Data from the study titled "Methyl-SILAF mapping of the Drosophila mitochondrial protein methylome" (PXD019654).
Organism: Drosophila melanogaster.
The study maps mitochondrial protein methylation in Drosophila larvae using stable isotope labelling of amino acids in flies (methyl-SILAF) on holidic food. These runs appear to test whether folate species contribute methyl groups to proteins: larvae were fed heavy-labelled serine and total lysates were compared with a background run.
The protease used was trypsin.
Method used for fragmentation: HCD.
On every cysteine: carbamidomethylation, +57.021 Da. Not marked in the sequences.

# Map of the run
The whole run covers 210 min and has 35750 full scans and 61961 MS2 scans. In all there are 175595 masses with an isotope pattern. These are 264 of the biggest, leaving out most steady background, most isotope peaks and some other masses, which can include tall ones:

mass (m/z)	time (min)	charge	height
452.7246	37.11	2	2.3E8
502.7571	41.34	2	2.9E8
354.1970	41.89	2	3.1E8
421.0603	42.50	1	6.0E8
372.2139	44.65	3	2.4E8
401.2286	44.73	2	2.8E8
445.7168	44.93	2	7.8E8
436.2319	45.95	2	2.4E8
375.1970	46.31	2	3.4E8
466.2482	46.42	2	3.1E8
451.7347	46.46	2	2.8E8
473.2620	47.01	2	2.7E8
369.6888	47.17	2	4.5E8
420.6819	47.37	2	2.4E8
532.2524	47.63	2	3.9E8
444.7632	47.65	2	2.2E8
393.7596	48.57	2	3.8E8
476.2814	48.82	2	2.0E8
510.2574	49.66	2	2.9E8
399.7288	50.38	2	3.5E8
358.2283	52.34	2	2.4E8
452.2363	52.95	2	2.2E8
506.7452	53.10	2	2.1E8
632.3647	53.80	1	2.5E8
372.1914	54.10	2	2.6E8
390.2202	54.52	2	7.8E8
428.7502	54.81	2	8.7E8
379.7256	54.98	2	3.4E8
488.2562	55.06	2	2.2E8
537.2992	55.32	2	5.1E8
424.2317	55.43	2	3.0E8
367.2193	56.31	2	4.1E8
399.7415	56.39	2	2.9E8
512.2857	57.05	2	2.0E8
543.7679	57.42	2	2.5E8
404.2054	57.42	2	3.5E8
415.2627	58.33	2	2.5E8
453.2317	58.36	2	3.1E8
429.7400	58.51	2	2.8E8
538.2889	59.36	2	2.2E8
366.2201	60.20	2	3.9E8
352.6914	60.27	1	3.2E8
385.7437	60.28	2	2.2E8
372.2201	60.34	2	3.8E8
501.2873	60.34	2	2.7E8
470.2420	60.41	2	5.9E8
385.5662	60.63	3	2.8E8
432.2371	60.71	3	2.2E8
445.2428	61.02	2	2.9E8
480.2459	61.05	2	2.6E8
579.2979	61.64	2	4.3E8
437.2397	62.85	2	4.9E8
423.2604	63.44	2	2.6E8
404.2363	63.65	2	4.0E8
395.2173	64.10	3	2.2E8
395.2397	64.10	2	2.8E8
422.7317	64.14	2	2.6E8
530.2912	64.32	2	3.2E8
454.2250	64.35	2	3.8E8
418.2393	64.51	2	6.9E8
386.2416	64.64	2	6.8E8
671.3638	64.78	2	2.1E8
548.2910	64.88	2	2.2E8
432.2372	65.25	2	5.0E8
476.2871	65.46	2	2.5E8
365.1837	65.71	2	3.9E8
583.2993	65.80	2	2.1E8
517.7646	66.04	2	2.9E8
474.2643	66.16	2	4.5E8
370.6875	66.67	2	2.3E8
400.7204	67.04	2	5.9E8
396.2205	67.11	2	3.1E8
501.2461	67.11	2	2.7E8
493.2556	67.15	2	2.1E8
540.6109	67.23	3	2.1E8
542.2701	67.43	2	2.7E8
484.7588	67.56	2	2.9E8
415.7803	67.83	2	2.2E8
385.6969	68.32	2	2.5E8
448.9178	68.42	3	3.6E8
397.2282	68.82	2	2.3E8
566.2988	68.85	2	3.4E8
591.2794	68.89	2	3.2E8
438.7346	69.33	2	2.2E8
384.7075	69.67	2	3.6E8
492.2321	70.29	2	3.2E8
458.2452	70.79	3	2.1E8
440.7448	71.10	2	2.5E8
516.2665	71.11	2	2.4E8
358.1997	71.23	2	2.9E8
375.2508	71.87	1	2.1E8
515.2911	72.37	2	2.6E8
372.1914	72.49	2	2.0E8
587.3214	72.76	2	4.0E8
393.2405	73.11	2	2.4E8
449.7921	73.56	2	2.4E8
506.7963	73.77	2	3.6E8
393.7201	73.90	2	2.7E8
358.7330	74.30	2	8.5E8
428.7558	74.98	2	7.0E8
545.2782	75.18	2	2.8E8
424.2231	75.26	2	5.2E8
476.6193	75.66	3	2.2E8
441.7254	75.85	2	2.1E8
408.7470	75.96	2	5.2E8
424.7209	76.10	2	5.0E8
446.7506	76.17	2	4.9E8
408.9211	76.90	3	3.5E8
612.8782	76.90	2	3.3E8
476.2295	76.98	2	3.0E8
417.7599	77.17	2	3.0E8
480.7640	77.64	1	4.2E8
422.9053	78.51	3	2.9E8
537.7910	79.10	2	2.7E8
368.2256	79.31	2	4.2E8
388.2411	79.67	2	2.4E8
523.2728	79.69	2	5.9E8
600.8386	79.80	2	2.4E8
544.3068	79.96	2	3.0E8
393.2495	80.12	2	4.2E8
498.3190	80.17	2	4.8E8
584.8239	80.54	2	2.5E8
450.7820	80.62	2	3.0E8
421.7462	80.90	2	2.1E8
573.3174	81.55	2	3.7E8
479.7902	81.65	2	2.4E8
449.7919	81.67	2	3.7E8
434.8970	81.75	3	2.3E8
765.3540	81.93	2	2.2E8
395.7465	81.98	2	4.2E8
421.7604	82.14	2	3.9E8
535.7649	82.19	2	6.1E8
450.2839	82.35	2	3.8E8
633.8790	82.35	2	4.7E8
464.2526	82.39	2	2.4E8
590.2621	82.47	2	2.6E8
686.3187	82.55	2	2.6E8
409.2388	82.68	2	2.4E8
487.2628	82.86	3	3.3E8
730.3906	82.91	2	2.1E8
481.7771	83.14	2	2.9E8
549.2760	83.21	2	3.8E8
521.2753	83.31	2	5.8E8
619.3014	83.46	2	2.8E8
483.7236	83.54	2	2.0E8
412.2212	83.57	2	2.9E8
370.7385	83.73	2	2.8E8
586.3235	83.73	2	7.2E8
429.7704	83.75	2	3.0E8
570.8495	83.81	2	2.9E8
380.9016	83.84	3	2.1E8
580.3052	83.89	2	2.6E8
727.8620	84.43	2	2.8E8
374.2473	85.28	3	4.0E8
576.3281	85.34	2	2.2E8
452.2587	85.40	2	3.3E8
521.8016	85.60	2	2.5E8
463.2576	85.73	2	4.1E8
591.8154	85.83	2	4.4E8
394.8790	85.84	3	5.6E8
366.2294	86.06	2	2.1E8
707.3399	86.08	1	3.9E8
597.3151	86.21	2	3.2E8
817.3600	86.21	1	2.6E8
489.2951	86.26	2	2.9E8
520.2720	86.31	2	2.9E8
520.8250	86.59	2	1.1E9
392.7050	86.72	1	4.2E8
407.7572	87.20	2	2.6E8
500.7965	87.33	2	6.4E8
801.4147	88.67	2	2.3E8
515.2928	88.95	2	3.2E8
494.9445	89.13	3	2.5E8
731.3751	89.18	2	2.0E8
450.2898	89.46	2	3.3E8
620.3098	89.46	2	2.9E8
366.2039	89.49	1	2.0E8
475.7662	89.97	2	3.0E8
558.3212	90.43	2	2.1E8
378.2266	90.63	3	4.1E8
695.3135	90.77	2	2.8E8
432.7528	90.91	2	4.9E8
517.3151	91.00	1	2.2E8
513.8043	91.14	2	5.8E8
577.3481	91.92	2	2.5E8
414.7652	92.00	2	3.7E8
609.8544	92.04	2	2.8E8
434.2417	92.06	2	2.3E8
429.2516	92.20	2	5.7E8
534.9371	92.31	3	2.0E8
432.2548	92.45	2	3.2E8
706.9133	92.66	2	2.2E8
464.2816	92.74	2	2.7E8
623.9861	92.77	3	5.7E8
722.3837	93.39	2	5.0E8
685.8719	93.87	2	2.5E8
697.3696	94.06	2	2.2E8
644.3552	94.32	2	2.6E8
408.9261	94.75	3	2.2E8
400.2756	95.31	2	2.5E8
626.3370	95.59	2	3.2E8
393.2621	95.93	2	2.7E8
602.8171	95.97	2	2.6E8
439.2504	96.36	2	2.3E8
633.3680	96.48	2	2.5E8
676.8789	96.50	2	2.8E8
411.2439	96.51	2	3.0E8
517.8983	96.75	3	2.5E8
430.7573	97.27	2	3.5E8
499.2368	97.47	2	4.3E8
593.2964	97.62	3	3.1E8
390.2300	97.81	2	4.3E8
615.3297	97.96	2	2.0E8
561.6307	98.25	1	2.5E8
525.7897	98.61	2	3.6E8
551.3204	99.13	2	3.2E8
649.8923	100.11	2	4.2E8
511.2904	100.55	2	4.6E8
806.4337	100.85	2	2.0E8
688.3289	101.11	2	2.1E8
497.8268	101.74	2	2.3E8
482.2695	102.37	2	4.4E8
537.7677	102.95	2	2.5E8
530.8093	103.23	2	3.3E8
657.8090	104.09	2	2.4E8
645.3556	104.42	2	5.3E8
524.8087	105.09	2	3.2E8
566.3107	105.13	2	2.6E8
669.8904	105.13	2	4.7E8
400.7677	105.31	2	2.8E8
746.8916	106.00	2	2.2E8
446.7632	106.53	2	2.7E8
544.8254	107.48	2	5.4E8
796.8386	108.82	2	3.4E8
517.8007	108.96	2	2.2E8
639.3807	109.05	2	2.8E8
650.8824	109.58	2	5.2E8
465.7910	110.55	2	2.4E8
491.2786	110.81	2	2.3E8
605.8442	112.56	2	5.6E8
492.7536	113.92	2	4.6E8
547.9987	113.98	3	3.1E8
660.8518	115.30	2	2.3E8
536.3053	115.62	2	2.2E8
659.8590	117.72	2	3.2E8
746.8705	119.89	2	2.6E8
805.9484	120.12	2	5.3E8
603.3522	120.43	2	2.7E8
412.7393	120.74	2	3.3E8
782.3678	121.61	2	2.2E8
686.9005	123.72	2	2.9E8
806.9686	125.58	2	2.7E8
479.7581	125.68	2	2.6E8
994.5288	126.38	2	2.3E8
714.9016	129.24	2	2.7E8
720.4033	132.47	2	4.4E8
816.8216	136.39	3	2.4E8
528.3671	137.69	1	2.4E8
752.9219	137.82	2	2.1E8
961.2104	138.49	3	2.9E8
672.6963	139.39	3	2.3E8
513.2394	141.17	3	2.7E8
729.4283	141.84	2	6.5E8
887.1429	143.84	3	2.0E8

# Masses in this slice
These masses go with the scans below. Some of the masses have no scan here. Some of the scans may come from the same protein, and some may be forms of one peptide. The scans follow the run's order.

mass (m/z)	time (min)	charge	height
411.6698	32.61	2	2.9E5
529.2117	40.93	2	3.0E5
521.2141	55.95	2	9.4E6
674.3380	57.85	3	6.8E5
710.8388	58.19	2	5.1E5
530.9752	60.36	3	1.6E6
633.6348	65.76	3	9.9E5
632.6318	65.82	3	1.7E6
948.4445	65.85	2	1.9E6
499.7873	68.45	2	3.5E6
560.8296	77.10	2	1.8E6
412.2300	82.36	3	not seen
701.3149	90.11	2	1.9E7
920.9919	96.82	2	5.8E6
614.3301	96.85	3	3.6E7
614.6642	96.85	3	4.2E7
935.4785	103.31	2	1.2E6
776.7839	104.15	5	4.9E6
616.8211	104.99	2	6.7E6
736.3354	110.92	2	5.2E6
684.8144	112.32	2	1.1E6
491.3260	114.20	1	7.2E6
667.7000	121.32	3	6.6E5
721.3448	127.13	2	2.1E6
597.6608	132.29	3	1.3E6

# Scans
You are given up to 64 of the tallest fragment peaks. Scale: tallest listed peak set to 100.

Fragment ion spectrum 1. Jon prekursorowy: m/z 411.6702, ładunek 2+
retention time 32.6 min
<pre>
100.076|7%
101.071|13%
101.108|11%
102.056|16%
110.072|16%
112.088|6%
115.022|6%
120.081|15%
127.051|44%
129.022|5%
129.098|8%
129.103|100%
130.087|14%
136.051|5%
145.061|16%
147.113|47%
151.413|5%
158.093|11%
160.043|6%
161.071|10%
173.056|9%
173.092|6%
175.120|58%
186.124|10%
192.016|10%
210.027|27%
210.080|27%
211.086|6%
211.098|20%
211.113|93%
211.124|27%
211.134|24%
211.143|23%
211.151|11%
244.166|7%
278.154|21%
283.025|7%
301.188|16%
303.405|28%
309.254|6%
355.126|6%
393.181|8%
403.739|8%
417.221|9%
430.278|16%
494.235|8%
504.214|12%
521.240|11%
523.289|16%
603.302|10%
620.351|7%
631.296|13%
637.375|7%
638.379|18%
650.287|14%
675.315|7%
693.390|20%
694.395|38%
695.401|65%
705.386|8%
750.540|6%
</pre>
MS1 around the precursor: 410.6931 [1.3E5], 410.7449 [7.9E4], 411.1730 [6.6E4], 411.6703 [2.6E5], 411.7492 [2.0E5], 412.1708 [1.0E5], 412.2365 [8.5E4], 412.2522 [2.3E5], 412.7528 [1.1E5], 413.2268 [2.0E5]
Match: GDEQDMK - 90%
From: LD05679p (Lipt1, Q8SX78)
Peak labels: 147.11: y1, 278.15: y2, 393.18: y3, 521.24: y4, 650.29: y5, 173.06: b2, 129.10: y1-H2O, 130.09: y1-NH3, 504.21: y4-NH3, 145.06: a2, 101.07: imm. Q, 101.11: imm. K, 102.06: imm. E

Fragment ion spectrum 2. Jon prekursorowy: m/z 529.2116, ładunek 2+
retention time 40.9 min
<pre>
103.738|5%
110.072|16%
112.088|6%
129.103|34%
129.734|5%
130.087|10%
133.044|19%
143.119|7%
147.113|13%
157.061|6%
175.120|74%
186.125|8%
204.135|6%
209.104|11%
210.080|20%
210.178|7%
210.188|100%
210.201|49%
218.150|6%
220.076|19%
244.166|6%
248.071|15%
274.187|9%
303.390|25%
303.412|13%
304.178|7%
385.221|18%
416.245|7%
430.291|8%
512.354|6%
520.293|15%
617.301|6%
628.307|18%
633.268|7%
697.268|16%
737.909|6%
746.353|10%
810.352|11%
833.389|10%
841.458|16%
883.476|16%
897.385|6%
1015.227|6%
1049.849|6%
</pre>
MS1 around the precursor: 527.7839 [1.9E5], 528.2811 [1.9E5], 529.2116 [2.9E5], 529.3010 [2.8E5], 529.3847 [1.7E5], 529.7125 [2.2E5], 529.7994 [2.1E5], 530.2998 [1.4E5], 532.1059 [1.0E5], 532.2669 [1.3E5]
Match: CSLNCM[Oxidation]EK - 99%
From: Mitochondrial import inner membrane translocase subunit Tim9 (Tim9a, Q9VYD7)
Peak labels: 147.11: y1, 697.27: y5, 810.35: y6, 897.39: y7, 248.07: b2, 129.10: y1-H2O, 130.09: y1-NH3, 633.27: y5-CH4SO, 746.35: y6-CH4SO, 833.39: y7-CH4SO, 133.04: a1, 220.08: a2

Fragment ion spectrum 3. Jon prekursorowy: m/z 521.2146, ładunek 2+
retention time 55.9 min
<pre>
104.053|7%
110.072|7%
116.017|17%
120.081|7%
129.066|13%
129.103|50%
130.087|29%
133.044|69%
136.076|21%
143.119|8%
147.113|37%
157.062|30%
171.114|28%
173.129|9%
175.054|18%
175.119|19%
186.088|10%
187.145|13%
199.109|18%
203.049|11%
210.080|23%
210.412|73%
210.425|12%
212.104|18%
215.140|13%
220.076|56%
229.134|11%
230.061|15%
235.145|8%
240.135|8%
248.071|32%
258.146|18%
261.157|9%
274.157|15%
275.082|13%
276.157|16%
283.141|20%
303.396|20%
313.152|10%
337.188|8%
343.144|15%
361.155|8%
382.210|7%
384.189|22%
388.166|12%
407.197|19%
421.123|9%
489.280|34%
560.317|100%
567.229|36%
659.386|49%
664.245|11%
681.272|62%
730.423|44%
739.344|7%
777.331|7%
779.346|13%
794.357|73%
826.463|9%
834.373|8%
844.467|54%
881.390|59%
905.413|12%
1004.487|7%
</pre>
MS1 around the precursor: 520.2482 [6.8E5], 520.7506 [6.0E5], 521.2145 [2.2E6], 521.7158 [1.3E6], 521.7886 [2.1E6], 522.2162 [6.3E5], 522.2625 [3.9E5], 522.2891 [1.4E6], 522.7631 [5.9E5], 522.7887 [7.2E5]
Relative to scan 2, this peptide measures about 15.99 Da lighter. The peaks in common include scan 2's b2 and y1. Shifted by that mass: scan 2's y5 to 681.27, y6 to 794.36, y7 to 881.39.
Match: CSLNCMEK - 99%
From: Mitochondrial import inner membrane translocase subunit Tim9 (Tim9a, Q9VYD7)
Peak labels: 147.11: y1, 276.16: y2, 407.20: y3, 567.23: y4, 681.27: y5, 794.36: y6, 881.39: y7, 248.07: b2, 361.16: b3, 129.10: y1-H2O, 130.09: y1-NH3, 258.15: y2-H2O, 664.25: y5-NH3, 777.33: y6-NH3, 230.06: b2-H2O, 343.14: b3-H2O, 133.04: a1, 220.08: a2, 388.17: int. LNC, 421.12: int. CME, 104.05: imm. M
Likely also present: TPNAVAGAVSR (2+), giving 175.12: y1, 199.11: b2, 313.15: b3, 384.19: b4, 489.28: y5, 560.32: y6, 659.39: y7, 730.42: y8, 844.47: y9

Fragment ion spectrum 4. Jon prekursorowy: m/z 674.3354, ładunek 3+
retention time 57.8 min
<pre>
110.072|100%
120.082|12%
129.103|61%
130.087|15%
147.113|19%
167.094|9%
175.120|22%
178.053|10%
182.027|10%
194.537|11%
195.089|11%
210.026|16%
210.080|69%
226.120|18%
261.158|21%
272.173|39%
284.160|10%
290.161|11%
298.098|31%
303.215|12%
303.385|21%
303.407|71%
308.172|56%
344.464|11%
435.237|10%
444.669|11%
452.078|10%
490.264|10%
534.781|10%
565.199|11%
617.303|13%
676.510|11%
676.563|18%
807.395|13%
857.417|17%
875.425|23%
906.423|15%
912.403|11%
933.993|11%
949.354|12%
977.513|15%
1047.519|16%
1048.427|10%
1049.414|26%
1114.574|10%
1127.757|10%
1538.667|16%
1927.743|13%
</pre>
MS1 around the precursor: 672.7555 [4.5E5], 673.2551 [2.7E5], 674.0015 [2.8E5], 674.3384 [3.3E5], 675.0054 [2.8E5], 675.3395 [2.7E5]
Match: LGHPNSYHHCTILASANK isolated at M+1 - 85%
From: LD05679p (Lipt1, Q8SX78)
Peak labels: 147.11: y1, 261.16: y2, 490.26: y5, 977.51: y9, 1114.57: y10, 617.30: y16^3, 308.17: b3, 906.42: b8, 129.10: y1-H2O, 130.09: y1-NH3, 290.16: b3-H2O, 110.07: imm. H

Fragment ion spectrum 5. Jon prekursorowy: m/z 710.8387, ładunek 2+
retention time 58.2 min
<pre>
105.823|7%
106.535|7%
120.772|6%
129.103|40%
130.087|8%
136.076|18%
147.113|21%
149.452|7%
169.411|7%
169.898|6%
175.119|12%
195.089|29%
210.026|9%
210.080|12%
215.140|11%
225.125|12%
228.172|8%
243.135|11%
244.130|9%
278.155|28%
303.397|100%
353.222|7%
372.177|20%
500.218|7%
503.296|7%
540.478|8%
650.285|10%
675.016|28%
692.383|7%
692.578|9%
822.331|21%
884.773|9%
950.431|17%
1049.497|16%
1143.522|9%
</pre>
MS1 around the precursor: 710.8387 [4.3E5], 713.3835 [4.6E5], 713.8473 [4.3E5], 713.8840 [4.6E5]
Relative to scan 1, the neutral mass is about 598.34 Da heavier. The peaks in common include that scan's y1, y2 and y5.
Match: ELEVKGDEQDMK - 99%
From: LD05679p (Lipt1, Q8SX78)
Peak labels: 147.11: y1, 278.16: y2, 650.29: y5, 822.33: y7, 950.43: y8, 1049.50: y9, 243.14: b2, 372.18: b3, 1143.52: b10, 129.10: y1-H2O, 130.09: y1-NH3, 225.13: b2-H2O, 215.14: a2

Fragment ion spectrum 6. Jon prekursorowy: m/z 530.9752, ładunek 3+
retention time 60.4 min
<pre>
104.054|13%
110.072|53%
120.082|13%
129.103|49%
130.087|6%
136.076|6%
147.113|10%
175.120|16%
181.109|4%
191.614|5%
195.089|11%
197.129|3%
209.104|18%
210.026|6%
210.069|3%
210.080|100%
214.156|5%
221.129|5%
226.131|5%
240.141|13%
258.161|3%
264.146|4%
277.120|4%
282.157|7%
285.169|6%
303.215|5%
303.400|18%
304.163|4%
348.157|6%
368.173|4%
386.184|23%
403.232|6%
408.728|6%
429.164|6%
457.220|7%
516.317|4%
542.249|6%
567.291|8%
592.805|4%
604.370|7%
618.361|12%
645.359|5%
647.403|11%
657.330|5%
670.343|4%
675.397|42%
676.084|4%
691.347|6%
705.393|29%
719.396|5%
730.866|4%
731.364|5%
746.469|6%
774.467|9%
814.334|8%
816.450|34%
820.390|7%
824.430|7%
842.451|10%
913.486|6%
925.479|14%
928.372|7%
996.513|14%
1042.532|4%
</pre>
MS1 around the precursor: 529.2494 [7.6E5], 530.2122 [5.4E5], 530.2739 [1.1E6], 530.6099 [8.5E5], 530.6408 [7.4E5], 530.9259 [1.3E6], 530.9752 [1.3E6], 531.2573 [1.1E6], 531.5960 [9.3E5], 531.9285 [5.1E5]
Match: RQPPPVVPDSEIKK isolated at M+1 - 99%
From: LD05679p (Lipt1, Q8SX78)
Peak labels: 147.11: y1, 604.37: y5, 719.40: y6, 816.45: y7, 408.73: y7^2, 285.17: b2, 191.61: b3^2, 240.14: b4^2, 675.40: b6, 774.47: b7, 129.10: y1-H2O, 130.09: y1-NH3, 592.81: b11-H2O^2, 647.40: a6, 746.47: a7

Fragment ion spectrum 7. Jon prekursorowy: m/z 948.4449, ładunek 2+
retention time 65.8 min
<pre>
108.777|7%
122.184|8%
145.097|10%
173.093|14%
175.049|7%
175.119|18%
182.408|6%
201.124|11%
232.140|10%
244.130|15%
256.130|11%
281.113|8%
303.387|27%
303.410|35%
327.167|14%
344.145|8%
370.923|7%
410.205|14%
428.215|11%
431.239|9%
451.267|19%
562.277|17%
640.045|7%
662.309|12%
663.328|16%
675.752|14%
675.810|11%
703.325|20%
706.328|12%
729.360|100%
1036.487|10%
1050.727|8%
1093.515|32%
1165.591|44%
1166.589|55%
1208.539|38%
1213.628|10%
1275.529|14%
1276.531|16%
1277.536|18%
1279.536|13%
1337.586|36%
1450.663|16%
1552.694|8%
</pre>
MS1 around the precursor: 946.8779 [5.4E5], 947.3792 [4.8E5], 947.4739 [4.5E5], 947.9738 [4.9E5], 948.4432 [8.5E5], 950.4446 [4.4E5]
Match: TAATTLEDGGSTQTMQQR - 99%
From: LD05679p (Lipt1, Q8SX78)
Peak labels: 175.12: y1, 431.24: y3, 562.28: y4, 663.33: y5, 1036.49: y9, 1093.52: y10, 1208.54: y11, 1337.59: y12, 1450.66: y13, 173.09: b2, 244.13: b3, 327.17: b4-H2O, 428.22: b5-H2O, 145.10: a2

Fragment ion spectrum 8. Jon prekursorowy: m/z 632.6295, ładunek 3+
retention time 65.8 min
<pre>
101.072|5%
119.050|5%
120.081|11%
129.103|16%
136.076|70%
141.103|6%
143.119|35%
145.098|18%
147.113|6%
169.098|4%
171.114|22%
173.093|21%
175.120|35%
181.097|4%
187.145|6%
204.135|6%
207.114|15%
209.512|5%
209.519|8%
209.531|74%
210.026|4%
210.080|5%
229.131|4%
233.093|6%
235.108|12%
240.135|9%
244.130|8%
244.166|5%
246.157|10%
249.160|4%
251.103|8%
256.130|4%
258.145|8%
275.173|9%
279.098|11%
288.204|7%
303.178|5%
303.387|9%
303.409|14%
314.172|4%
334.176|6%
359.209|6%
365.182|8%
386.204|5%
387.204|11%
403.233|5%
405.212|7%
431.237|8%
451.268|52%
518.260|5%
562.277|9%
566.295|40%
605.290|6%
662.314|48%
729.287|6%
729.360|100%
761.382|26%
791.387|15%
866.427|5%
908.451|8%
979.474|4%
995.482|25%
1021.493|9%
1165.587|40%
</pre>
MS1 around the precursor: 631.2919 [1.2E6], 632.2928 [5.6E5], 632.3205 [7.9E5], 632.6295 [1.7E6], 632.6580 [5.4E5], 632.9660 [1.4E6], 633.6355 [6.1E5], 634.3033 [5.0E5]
Same neutral mass as scan 7, in a different charge state and at about the same time. Recurring here: that scan's b2, b3, y1, y3 and y4.
Match: TAATTLEDGGSTQTMQQR - 90%
From: LD05679p (Lipt1, Q8SX78)
Peak labels: 175.12: y1, 303.18: y2, 431.24: y3, 562.28: y4, 791.39: y6, 979.47: y8, 173.09: b2, 244.13: b3, 145.10: a2, 101.07: imm. Q

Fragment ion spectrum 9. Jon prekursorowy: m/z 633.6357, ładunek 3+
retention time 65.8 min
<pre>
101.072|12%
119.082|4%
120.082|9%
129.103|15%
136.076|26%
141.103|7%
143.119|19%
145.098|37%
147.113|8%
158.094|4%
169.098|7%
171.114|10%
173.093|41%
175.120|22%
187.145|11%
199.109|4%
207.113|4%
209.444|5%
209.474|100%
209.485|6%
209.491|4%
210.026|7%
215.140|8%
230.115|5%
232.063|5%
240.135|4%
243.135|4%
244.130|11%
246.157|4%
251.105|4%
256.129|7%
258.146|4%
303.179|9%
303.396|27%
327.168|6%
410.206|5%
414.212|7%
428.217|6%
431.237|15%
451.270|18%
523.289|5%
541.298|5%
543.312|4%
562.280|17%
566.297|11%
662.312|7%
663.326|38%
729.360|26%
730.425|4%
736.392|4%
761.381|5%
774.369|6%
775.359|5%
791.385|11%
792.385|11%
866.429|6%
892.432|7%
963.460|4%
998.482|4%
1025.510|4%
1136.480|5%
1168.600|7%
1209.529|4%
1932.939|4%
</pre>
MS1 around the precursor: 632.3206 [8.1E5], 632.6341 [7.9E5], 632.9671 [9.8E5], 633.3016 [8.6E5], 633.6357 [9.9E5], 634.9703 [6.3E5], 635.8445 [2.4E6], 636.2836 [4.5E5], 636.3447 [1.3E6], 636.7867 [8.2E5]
Match: TAATTLEDGGSTQTMQQR isolated at M+3 - 99%
From: LD05679p (Lipt1, Q8SX78)
Peak labels: 175.12: y1, 303.18: y2, 431.24: y3, 562.28: y4, 663.33: y5, 791.39: y6, 892.43: y7, 173.09: b2, 244.13: b3, 158.09: y1-NH3, 414.21: y3-NH3, 327.17: b4-H2O, 428.22: b5-H2O, 541.30: b6-H2O, 145.10: a2, 101.07: imm. Q, 792.39: y6 M+1

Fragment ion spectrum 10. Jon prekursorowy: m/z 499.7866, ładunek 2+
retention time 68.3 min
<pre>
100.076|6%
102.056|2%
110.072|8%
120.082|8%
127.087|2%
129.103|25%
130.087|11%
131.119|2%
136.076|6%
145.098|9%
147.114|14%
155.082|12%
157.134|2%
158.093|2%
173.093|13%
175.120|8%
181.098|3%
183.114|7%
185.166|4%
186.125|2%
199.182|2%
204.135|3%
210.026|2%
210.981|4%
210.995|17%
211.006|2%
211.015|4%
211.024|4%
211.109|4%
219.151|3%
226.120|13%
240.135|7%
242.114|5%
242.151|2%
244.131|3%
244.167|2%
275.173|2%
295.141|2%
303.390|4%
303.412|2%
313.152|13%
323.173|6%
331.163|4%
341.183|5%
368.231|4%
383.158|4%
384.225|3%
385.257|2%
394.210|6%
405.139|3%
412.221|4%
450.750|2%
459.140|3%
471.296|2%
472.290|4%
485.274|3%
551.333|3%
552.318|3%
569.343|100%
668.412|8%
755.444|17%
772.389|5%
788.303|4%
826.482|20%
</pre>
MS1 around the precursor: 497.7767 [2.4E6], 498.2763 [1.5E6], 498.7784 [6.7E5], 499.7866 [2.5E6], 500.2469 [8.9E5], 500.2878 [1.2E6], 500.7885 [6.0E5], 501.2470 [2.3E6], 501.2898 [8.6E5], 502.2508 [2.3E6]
Match: ATASVPSPIR - 99%
From: LD05679p (Lipt1, Q8SX78)
Peak labels: 175.12: y1, 385.26: y3, 472.29: y4, 569.34: y5, 668.41: y6, 755.44: y7, 826.48: y8, 173.09: b2, 244.13: b3, 331.16: b4, 158.09: y1-NH3, 368.23: y3-NH3, 551.33: y5-H2O, 552.32: y5-NH3, 155.08: b2-H2O, 226.12: b3-H2O, 313.15: b4-H2O, 412.22: b5-H2O, 145.10: a2

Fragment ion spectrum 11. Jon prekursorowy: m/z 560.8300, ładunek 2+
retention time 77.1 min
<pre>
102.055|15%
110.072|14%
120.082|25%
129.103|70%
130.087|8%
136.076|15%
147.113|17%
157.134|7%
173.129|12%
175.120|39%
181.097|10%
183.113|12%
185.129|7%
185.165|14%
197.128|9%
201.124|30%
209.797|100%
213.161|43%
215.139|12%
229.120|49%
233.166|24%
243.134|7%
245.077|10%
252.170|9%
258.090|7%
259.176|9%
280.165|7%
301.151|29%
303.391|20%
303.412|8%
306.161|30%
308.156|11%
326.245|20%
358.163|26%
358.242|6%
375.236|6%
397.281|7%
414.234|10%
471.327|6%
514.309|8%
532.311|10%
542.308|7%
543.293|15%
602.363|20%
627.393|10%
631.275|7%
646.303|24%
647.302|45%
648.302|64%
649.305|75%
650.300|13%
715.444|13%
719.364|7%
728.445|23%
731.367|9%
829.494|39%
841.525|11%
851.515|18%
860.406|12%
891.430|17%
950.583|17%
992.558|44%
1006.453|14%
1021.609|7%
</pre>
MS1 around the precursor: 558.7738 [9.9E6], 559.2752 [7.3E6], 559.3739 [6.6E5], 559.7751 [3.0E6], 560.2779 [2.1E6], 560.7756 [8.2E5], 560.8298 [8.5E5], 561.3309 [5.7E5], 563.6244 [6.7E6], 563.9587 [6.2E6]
Match: KYNLNIVTR - 90%
From: LD05679p (Lipt1, Q8SX78)
Peak labels: 175.12: y1, 375.24: y3, 602.36: y5, 715.44: y6, 829.49: y7, 992.56: y8, 136.08: imm. Y

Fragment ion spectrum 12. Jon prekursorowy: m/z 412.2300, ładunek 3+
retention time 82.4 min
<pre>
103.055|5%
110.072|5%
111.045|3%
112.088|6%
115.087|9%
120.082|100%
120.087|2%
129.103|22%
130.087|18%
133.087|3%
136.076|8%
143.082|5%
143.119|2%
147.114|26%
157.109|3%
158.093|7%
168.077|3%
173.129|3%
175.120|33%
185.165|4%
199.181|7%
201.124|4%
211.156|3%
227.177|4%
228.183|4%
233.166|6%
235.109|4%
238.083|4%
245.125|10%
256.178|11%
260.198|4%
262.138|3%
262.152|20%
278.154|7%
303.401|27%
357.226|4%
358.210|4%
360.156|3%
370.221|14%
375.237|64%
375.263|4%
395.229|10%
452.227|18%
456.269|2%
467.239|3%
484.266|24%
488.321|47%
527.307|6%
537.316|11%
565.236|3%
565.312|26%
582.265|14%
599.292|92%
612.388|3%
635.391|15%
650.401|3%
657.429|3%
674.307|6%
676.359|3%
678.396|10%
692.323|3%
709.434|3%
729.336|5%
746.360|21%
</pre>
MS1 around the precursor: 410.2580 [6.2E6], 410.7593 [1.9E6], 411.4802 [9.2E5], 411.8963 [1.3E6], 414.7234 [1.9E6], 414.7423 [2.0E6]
Match: RVNNDFLLSR isolated at M+1 - 99%
From: MIP04578p (C1C5A7)
Peak labels: 175.12: y1, 262.15: y2, 375.24: y3, 488.32: y4, 635.39: y5, 256.18: b2, 370.22: b3, 484.27: b4, 599.29: b5, 746.36: b6, 157.11: y1-H2O, 158.09: y1-NH3, 245.13: y2-NH3, 357.23: y3-H2O, 358.21: y3-NH3, 467.24: b4-NH3, 582.27: b5-NH3, 729.34: b6-NH3, 228.18: a2, 456.27: a4, 173.13: int. LS-CO, 199.18: int. LL-CO, 201.12: int. LS, 227.18: int. LL, 112.09: imm. R-NH3, 120.08: imm. F

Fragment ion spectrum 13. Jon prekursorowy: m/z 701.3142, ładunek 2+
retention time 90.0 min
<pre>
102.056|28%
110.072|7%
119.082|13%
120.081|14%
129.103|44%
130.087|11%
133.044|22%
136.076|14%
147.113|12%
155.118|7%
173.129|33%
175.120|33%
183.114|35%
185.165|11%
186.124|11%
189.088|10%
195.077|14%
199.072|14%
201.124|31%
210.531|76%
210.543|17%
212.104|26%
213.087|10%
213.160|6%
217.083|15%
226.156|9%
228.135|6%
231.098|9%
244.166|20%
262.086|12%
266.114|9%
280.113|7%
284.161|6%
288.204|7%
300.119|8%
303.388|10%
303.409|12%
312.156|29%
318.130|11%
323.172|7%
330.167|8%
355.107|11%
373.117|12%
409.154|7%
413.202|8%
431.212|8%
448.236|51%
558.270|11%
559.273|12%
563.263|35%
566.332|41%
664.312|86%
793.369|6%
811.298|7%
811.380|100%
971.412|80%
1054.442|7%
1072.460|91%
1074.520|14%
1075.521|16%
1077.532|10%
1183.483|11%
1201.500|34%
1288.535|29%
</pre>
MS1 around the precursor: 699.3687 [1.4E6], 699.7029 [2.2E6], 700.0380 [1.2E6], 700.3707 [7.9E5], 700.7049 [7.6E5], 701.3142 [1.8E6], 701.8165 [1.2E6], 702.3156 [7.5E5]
Match: LSETCFTDCIR - 99%
From: Mitochondrial import inner membrane translocase subunit Tim9 (Tim9a, Q9VYD7)
Peak labels: 175.12: y1, 288.20: y2, 448.24: y3, 563.26: y4, 664.31: y5, 811.38: y6, 971.41: y7, 1072.46: y8, 1201.50: y9, 1288.54: y10, 201.12: b2, 330.17: b3, 431.21: b4, 793.37: y6-H2O, 1054.44: y8-H2O, 1183.48: y9-H2O, 183.11: b2-H2O, 312.16: b3-H2O, 413.20: b4-H2O, 173.13: a2, 189.09: int. SE-CO, 199.07: int. SE-H2O, 213.09: int. ET-H2O, 217.08: int. SE, 231.10: int. ET, 262.09: int. TC, 300.12: int. SET-H2O, 318.13: int. SET, 409.15: int. TCF, 102.06: imm. E, 120.08: imm. F, 133.04: imm. C(cam)

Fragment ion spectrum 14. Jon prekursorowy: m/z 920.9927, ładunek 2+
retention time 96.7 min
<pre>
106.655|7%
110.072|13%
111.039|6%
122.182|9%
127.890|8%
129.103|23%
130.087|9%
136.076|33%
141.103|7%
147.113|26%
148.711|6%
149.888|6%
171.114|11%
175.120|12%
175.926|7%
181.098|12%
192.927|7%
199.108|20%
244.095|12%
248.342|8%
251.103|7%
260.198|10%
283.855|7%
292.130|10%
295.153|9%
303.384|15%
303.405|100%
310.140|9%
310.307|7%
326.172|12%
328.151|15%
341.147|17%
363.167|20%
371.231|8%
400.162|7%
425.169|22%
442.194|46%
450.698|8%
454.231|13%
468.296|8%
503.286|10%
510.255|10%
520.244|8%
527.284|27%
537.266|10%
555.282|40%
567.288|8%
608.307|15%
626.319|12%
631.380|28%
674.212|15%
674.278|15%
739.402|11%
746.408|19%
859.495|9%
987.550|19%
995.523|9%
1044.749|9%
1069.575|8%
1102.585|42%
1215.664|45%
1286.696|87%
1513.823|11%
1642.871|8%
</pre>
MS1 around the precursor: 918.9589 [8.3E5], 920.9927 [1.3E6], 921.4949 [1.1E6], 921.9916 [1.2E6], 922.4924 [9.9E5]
Match: TPENIAIDQLDKDQIK - 99%
From: Mitochondrial import inner membrane translocase subunit Tim9 (Tim9a, Q9VYD7)
Peak labels: 147.11: y1, 260.20: y2, 503.29: y4, 631.38: y5, 746.41: y6, 859.50: y7, 987.55: y8, 1102.59: y9, 1215.66: y10, 1286.70: y11, 1513.82: y13, 1642.87: y14, 199.11: b2, 328.15: b3, 442.19: b4, 555.28: b5, 626.32: b6, 739.40: b7, 129.10: y1-H2O, 130.09: y1-NH3, 371.23: y3-NH3, 181.10: b2-H2O, 310.14: b3-H2O, 425.17: b4-NH3, 537.27: b5-H2O, 608.31: b6-H2O, 171.11: a2, 527.28: a5, 244.10: int. EN, 341.15: int. PEN, 454.23: int. PENI

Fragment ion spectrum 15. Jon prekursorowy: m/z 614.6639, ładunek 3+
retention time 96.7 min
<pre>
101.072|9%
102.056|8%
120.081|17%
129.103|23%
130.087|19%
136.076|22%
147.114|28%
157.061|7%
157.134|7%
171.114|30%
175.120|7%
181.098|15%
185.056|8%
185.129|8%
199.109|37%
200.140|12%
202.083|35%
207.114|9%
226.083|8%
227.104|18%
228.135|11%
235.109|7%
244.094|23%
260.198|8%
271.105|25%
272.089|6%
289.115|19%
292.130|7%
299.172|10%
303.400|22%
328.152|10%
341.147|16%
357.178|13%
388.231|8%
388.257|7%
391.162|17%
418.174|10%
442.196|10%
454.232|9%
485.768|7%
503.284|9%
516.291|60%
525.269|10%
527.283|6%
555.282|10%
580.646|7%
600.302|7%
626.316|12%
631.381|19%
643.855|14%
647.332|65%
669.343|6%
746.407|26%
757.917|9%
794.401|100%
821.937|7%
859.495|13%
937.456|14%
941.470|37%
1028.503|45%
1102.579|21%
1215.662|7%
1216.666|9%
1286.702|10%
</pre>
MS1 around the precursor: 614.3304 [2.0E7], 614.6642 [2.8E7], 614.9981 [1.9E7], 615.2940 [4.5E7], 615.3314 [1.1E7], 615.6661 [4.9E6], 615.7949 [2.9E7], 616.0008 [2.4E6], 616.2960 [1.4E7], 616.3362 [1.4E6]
Match: TPENIAIDQLDKDQIK isolated at M+1 - 99%
From: Mitochondrial import inner membrane translocase subunit Tim9 (Tim9a, Q9VYD7)
Peak labels: 147.11: y1, 260.20: y2, 388.26: y3, 503.28: y4, 631.38: y5, 746.41: y6, 859.50: y7, 1102.58: y9, 1215.66: y10, 1286.70: y11, 643.86: y11^2, 821.94: y14^2, 580.65: y15^3, 199.11: b2, 328.15: b3, 442.20: b4, 555.28: b5, 626.32: b6, 129.10: y1-H2O, 130.09: y1-NH3, 485.77: y8-NH3^2, 181.10: b2-H2O, 171.11: a2, 527.28: a5, 299.17: int. NIA, 341.15: int. PEN, 357.18: int. ENI, 454.23: int. PENI, 525.27: int. PENIA, 101.07: imm. Q, 102.06: imm. E, 1216.67: y10 M+1

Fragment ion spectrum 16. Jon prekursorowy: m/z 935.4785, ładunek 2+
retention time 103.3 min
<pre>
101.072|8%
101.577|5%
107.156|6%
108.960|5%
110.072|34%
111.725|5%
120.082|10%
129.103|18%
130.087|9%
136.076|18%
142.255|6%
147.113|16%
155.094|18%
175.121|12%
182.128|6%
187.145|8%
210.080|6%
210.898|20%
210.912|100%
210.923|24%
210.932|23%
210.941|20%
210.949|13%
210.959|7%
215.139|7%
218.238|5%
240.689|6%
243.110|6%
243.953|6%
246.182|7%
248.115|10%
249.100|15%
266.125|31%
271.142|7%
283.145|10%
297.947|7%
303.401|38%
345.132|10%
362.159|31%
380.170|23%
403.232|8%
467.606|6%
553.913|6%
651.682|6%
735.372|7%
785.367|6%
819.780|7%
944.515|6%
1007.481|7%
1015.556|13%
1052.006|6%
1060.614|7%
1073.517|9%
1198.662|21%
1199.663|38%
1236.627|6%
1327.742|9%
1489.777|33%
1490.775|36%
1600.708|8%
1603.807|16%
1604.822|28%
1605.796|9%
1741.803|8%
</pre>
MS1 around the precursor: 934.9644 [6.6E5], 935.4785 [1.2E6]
Match: HQNPFTEANVSQLVER isolated at M+1 - 85%
From: LD05679p (Lipt1, Q8SX78)
Peak labels: 175.12: y1, 403.23: y3, 944.52: y8, 1015.56: y9, 1489.78: y13, 1603.81: y14, 266.13: b2, 380.17: b3, 248.12: b2-H2O, 249.10: b2-NH3, 362.16: b3-H2O, 101.07: imm. Q, 110.07: imm. H, 120.08: imm. F, 1490.78: y13 M+1, 1604.82: y14 M+1

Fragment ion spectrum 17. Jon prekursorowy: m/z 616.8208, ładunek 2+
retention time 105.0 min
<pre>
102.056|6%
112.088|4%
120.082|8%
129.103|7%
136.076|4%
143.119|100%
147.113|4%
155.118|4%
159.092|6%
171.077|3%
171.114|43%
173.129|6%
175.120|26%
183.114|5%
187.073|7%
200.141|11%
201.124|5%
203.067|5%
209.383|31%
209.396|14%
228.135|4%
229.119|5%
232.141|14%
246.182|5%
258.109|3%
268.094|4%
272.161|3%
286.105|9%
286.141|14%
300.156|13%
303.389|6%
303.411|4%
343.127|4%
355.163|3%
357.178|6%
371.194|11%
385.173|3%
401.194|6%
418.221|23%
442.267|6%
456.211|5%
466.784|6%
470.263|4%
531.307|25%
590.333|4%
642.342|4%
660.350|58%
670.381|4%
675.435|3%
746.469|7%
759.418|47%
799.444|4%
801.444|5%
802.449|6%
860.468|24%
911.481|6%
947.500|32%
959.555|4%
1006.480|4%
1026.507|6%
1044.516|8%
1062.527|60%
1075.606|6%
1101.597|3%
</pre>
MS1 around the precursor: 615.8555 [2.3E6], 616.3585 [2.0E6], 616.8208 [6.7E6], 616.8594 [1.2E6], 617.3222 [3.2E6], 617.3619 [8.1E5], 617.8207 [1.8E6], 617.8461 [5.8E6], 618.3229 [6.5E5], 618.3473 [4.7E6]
Match: GIDSTVEIWGR - 99%
From: MIP04578p (C1C5A7)
Peak labels: 175.12: y1, 232.14: y2, 418.22: y3, 531.31: y4, 660.35: y5, 759.42: y6, 860.47: y7, 947.50: y8, 1062.53: y9, 171.11: b2, 286.14: b3, 401.19: y3-NH3, 642.34: y5-H2O, 1044.52: y9-H2O, 355.16: b4-H2O, 456.21: b5-H2O, 143.12: a2, 173.13: int. TV-CO, 183.11: int. TV-H2O, 201.12: int. TV, 203.07: int. DS, 229.12: int. ID, 102.06: imm. E, 112.09: imm. R-NH3, 159.09: imm. W

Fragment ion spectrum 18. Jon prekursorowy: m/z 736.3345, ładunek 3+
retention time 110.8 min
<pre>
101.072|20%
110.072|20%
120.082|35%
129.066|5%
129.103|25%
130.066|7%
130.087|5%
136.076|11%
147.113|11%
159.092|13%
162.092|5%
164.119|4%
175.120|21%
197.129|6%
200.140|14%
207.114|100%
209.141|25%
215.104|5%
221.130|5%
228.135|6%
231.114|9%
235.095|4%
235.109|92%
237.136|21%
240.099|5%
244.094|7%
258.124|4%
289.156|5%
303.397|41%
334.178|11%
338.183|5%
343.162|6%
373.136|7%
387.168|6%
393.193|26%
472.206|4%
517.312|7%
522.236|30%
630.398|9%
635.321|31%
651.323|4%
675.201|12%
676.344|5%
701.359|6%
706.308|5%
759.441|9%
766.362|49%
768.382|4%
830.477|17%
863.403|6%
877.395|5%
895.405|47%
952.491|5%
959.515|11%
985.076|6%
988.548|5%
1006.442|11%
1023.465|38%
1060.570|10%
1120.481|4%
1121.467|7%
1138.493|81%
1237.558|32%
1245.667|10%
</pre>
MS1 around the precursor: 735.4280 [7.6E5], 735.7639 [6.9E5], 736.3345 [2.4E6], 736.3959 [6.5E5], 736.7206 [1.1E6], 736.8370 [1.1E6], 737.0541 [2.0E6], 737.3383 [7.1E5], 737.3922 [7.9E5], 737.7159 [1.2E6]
Match: no reliable match

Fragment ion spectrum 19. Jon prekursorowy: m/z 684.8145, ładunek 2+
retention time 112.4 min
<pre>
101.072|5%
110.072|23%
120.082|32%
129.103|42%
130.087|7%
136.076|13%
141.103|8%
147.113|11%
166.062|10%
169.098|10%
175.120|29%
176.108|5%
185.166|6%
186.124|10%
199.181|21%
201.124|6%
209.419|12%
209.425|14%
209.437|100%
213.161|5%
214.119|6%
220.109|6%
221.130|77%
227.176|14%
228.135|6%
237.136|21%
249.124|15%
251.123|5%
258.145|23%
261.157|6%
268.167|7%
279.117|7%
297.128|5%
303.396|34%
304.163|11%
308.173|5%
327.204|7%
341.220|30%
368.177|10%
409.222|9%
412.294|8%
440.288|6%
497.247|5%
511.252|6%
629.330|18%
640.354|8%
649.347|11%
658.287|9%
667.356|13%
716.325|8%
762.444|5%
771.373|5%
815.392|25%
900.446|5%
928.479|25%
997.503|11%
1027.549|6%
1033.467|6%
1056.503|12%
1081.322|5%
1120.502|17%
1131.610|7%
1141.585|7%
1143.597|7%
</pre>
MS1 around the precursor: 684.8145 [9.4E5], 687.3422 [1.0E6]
Match: TFSDFLM[Oxidation]SYNK - 99%
From: Mitochondrial import inner membrane translocase subunit Tim9 (Tim9a, Q9VYD7)
Peak labels: 147.11: y1, 261.16: y2, 511.25: y4, 658.29: y5, 771.37: y6, 1033.47: y8, 1120.50: y9, 249.12: b2, 129.10: y1-H2O, 130.09: y1-NH3, 1056.50: y9-CH4SO, 221.13: a2, 120.08: imm. F, 136.08: imm. Y

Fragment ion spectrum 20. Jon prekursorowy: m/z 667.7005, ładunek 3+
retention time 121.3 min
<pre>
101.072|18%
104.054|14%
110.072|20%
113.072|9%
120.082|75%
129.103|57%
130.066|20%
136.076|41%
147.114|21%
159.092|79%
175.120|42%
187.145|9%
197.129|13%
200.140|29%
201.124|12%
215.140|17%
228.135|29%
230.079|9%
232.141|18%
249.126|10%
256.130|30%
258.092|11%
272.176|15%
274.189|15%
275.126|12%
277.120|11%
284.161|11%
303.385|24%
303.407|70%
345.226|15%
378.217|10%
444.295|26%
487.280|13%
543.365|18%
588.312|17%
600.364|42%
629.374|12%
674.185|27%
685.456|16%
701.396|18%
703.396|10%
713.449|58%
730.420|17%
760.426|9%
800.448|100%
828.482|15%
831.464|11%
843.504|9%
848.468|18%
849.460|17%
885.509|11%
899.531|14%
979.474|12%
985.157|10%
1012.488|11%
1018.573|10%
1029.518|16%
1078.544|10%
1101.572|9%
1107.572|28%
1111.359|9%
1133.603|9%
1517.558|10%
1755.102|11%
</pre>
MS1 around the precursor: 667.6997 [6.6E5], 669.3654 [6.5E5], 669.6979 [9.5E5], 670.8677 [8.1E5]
Match: HHVLLLWANDPCVVIGR isolated at M+2 - 99%
From: LD05679p (Lipt1, Q8SX78)
Peak labels: 175.12: y1, 232.14: y2, 345.23: y3, 444.30: y4, 543.37: y5, 703.40: y6, 800.45: y7, 1029.52: y9, 275.13: b2, 487.28: b4, 600.36: b5, 713.45: b6, 899.53: b7, 1012.49: y9-NH3, 685.46: a6, 110.07: imm. H, 159.09: imm. W

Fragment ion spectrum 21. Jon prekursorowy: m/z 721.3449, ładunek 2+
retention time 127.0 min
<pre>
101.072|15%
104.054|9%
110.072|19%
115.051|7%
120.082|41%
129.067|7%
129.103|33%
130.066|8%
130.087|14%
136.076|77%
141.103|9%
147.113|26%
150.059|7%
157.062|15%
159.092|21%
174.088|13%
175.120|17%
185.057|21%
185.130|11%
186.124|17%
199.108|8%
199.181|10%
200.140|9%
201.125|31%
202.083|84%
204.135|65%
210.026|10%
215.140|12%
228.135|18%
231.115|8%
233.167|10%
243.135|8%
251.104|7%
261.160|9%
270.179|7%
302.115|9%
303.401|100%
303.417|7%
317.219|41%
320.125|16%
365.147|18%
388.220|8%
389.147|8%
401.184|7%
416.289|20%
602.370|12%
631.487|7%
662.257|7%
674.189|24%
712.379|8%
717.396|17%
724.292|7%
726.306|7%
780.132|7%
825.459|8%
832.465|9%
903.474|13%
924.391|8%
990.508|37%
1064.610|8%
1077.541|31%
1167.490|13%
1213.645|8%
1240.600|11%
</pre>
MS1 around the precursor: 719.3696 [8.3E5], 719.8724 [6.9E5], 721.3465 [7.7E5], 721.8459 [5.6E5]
Match: SNYSSWDWVIGK - 99%
From: LD05679p (Lipt1, Q8SX78)
Peak labels: 147.11: y1, 204.14: y2, 317.22: y3, 416.29: y4, 602.37: y5, 717.40: y6, 903.47: y7, 990.51: y8, 1077.54: y9, 1240.60: y10, 202.08: b2, 365.15: b3, 129.10: y1-H2O, 130.09: y1-NH3, 186.12: y2-H2O, 185.06: b2-NH3, 174.09: a2, 251.10: int. YS, 302.12: int. WD, 389.15: int. SWD, 401.18: int. DWV, 136.08: imm. Y, 159.09: imm. W

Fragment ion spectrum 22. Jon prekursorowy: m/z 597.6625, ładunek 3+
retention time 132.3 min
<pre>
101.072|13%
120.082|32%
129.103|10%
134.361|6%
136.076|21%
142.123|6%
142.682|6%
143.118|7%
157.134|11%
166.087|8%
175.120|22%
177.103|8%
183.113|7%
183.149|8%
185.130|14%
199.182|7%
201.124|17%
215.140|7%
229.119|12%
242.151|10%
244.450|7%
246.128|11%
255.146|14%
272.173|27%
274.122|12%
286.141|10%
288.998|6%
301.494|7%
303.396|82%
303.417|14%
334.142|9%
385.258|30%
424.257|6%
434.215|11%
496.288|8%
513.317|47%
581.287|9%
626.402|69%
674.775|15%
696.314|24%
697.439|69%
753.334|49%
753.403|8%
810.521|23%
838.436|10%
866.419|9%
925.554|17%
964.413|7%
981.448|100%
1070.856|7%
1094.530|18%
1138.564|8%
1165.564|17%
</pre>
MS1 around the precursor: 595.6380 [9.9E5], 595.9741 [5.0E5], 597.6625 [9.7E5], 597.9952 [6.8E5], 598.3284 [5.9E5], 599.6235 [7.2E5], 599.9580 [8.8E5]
Match: RYNFDGLDLALQLPR - 90%
From: Chitinase-like protein Idgf3 (Idgf3, Q8MLZ7)
Peak labels: 175.12: y1, 272.17: y2, 385.26: y3, 513.32: y4, 626.40: y5, 697.44: y6, 810.52: y7, 925.55: y8, 434.22: b3, 581.29: b4, 696.31: b5, 753.33: b6, 866.42: b7, 981.45: b8, 1094.53: b9, 1165.56: b10, 255.15: y2-NH3, 496.29: y4-NH3, 964.41: b8-NH3, 157.13: int. LA-CO, 185.13: int. LA, 201.12: int. LD-CO, 229.12: int. LD, 242.15: int. LQ, 286.14: int. DGL, 101.07: imm. Q, 120.08: imm. F, 136.08: imm. Y

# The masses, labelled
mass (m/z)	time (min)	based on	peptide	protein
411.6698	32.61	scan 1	GDEQDMK	Lipt1
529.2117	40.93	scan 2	CSLNCM[Oxidation]EK	Tim9a
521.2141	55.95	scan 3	CSLNCMEK	Tim9a
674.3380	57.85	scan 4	LGHPNSYHHCTILASANK isolated at M+1	Lipt1
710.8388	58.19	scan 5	ELEVKGDEQDMK	Lipt1
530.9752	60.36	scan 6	RQPPPVVPDSEIKK isolated at M+1	Lipt1
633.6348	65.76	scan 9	TAATTLEDGGSTQTMQQR isolated at M+3	Lipt1
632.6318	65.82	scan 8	TAATTLEDGGSTQTMQQR	Lipt1
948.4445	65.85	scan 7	TAATTLEDGGSTQTMQQR	Lipt1
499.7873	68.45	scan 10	ATASVPSPIR	Lipt1
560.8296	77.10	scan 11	KYNLNIVTR	Lipt1
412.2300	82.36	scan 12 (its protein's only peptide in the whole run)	RVNNDFLLSR isolated at M+1	MIP04578p (C1C5A7) (rests on one peptide)
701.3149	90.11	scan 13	LSETCFTDCIR	Tim9a
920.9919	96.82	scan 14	TPENIAIDQLDKDQIK	Tim9a
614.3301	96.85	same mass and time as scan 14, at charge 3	TPENIAIDQLDKDQIK	Tim9a
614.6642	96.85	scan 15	TPENIAIDQLDKDQIK isolated at M+1	Tim9a
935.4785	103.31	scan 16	HQNPFTEANVSQLVER isolated at M+1	Lipt1
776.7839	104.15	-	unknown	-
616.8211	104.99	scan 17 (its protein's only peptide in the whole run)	GIDSTVEIWGR	MIP04578p (C1C5A7) (rests on one peptide)
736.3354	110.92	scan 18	unknown	-
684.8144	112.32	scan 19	TFSDFLM[Oxidation]SYNK	Tim9a
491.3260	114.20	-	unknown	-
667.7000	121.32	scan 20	HHVLLLWANDPCVVIGR isolated at M+2	Lipt1
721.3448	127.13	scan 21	SNYSSWDWVIGK	Lipt1
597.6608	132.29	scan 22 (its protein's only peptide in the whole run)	RYNFDGLDLALQLPR	Idgf3 (rests on one peptide)

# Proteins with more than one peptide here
- Scans 1, 4, 5, 6, 7, 8, 9, 10, 11, 16, 20 and 21: 10 peptides of LD05679p (Lipt1, Q8SX78). These scans cover residues 45-58, 87-119, 154-162, 194-211, 229-238, 263-280, 300-311 and 320-331 of its 396 residues.
- Scans 2, 3, 13, 14, 15 and 19: 4 peptides of Mitochondrial import inner membrane translocase subunit Tim9 (Tim9a, Q9VYD7). These scans cover residues 4-41 and 55-62 of its 95 residues.
- Scans 12 and 17: 2 peptides of MIP04578p (C1C5A7). These scans cover residues 33-42 and 108-118 of its 118 residues.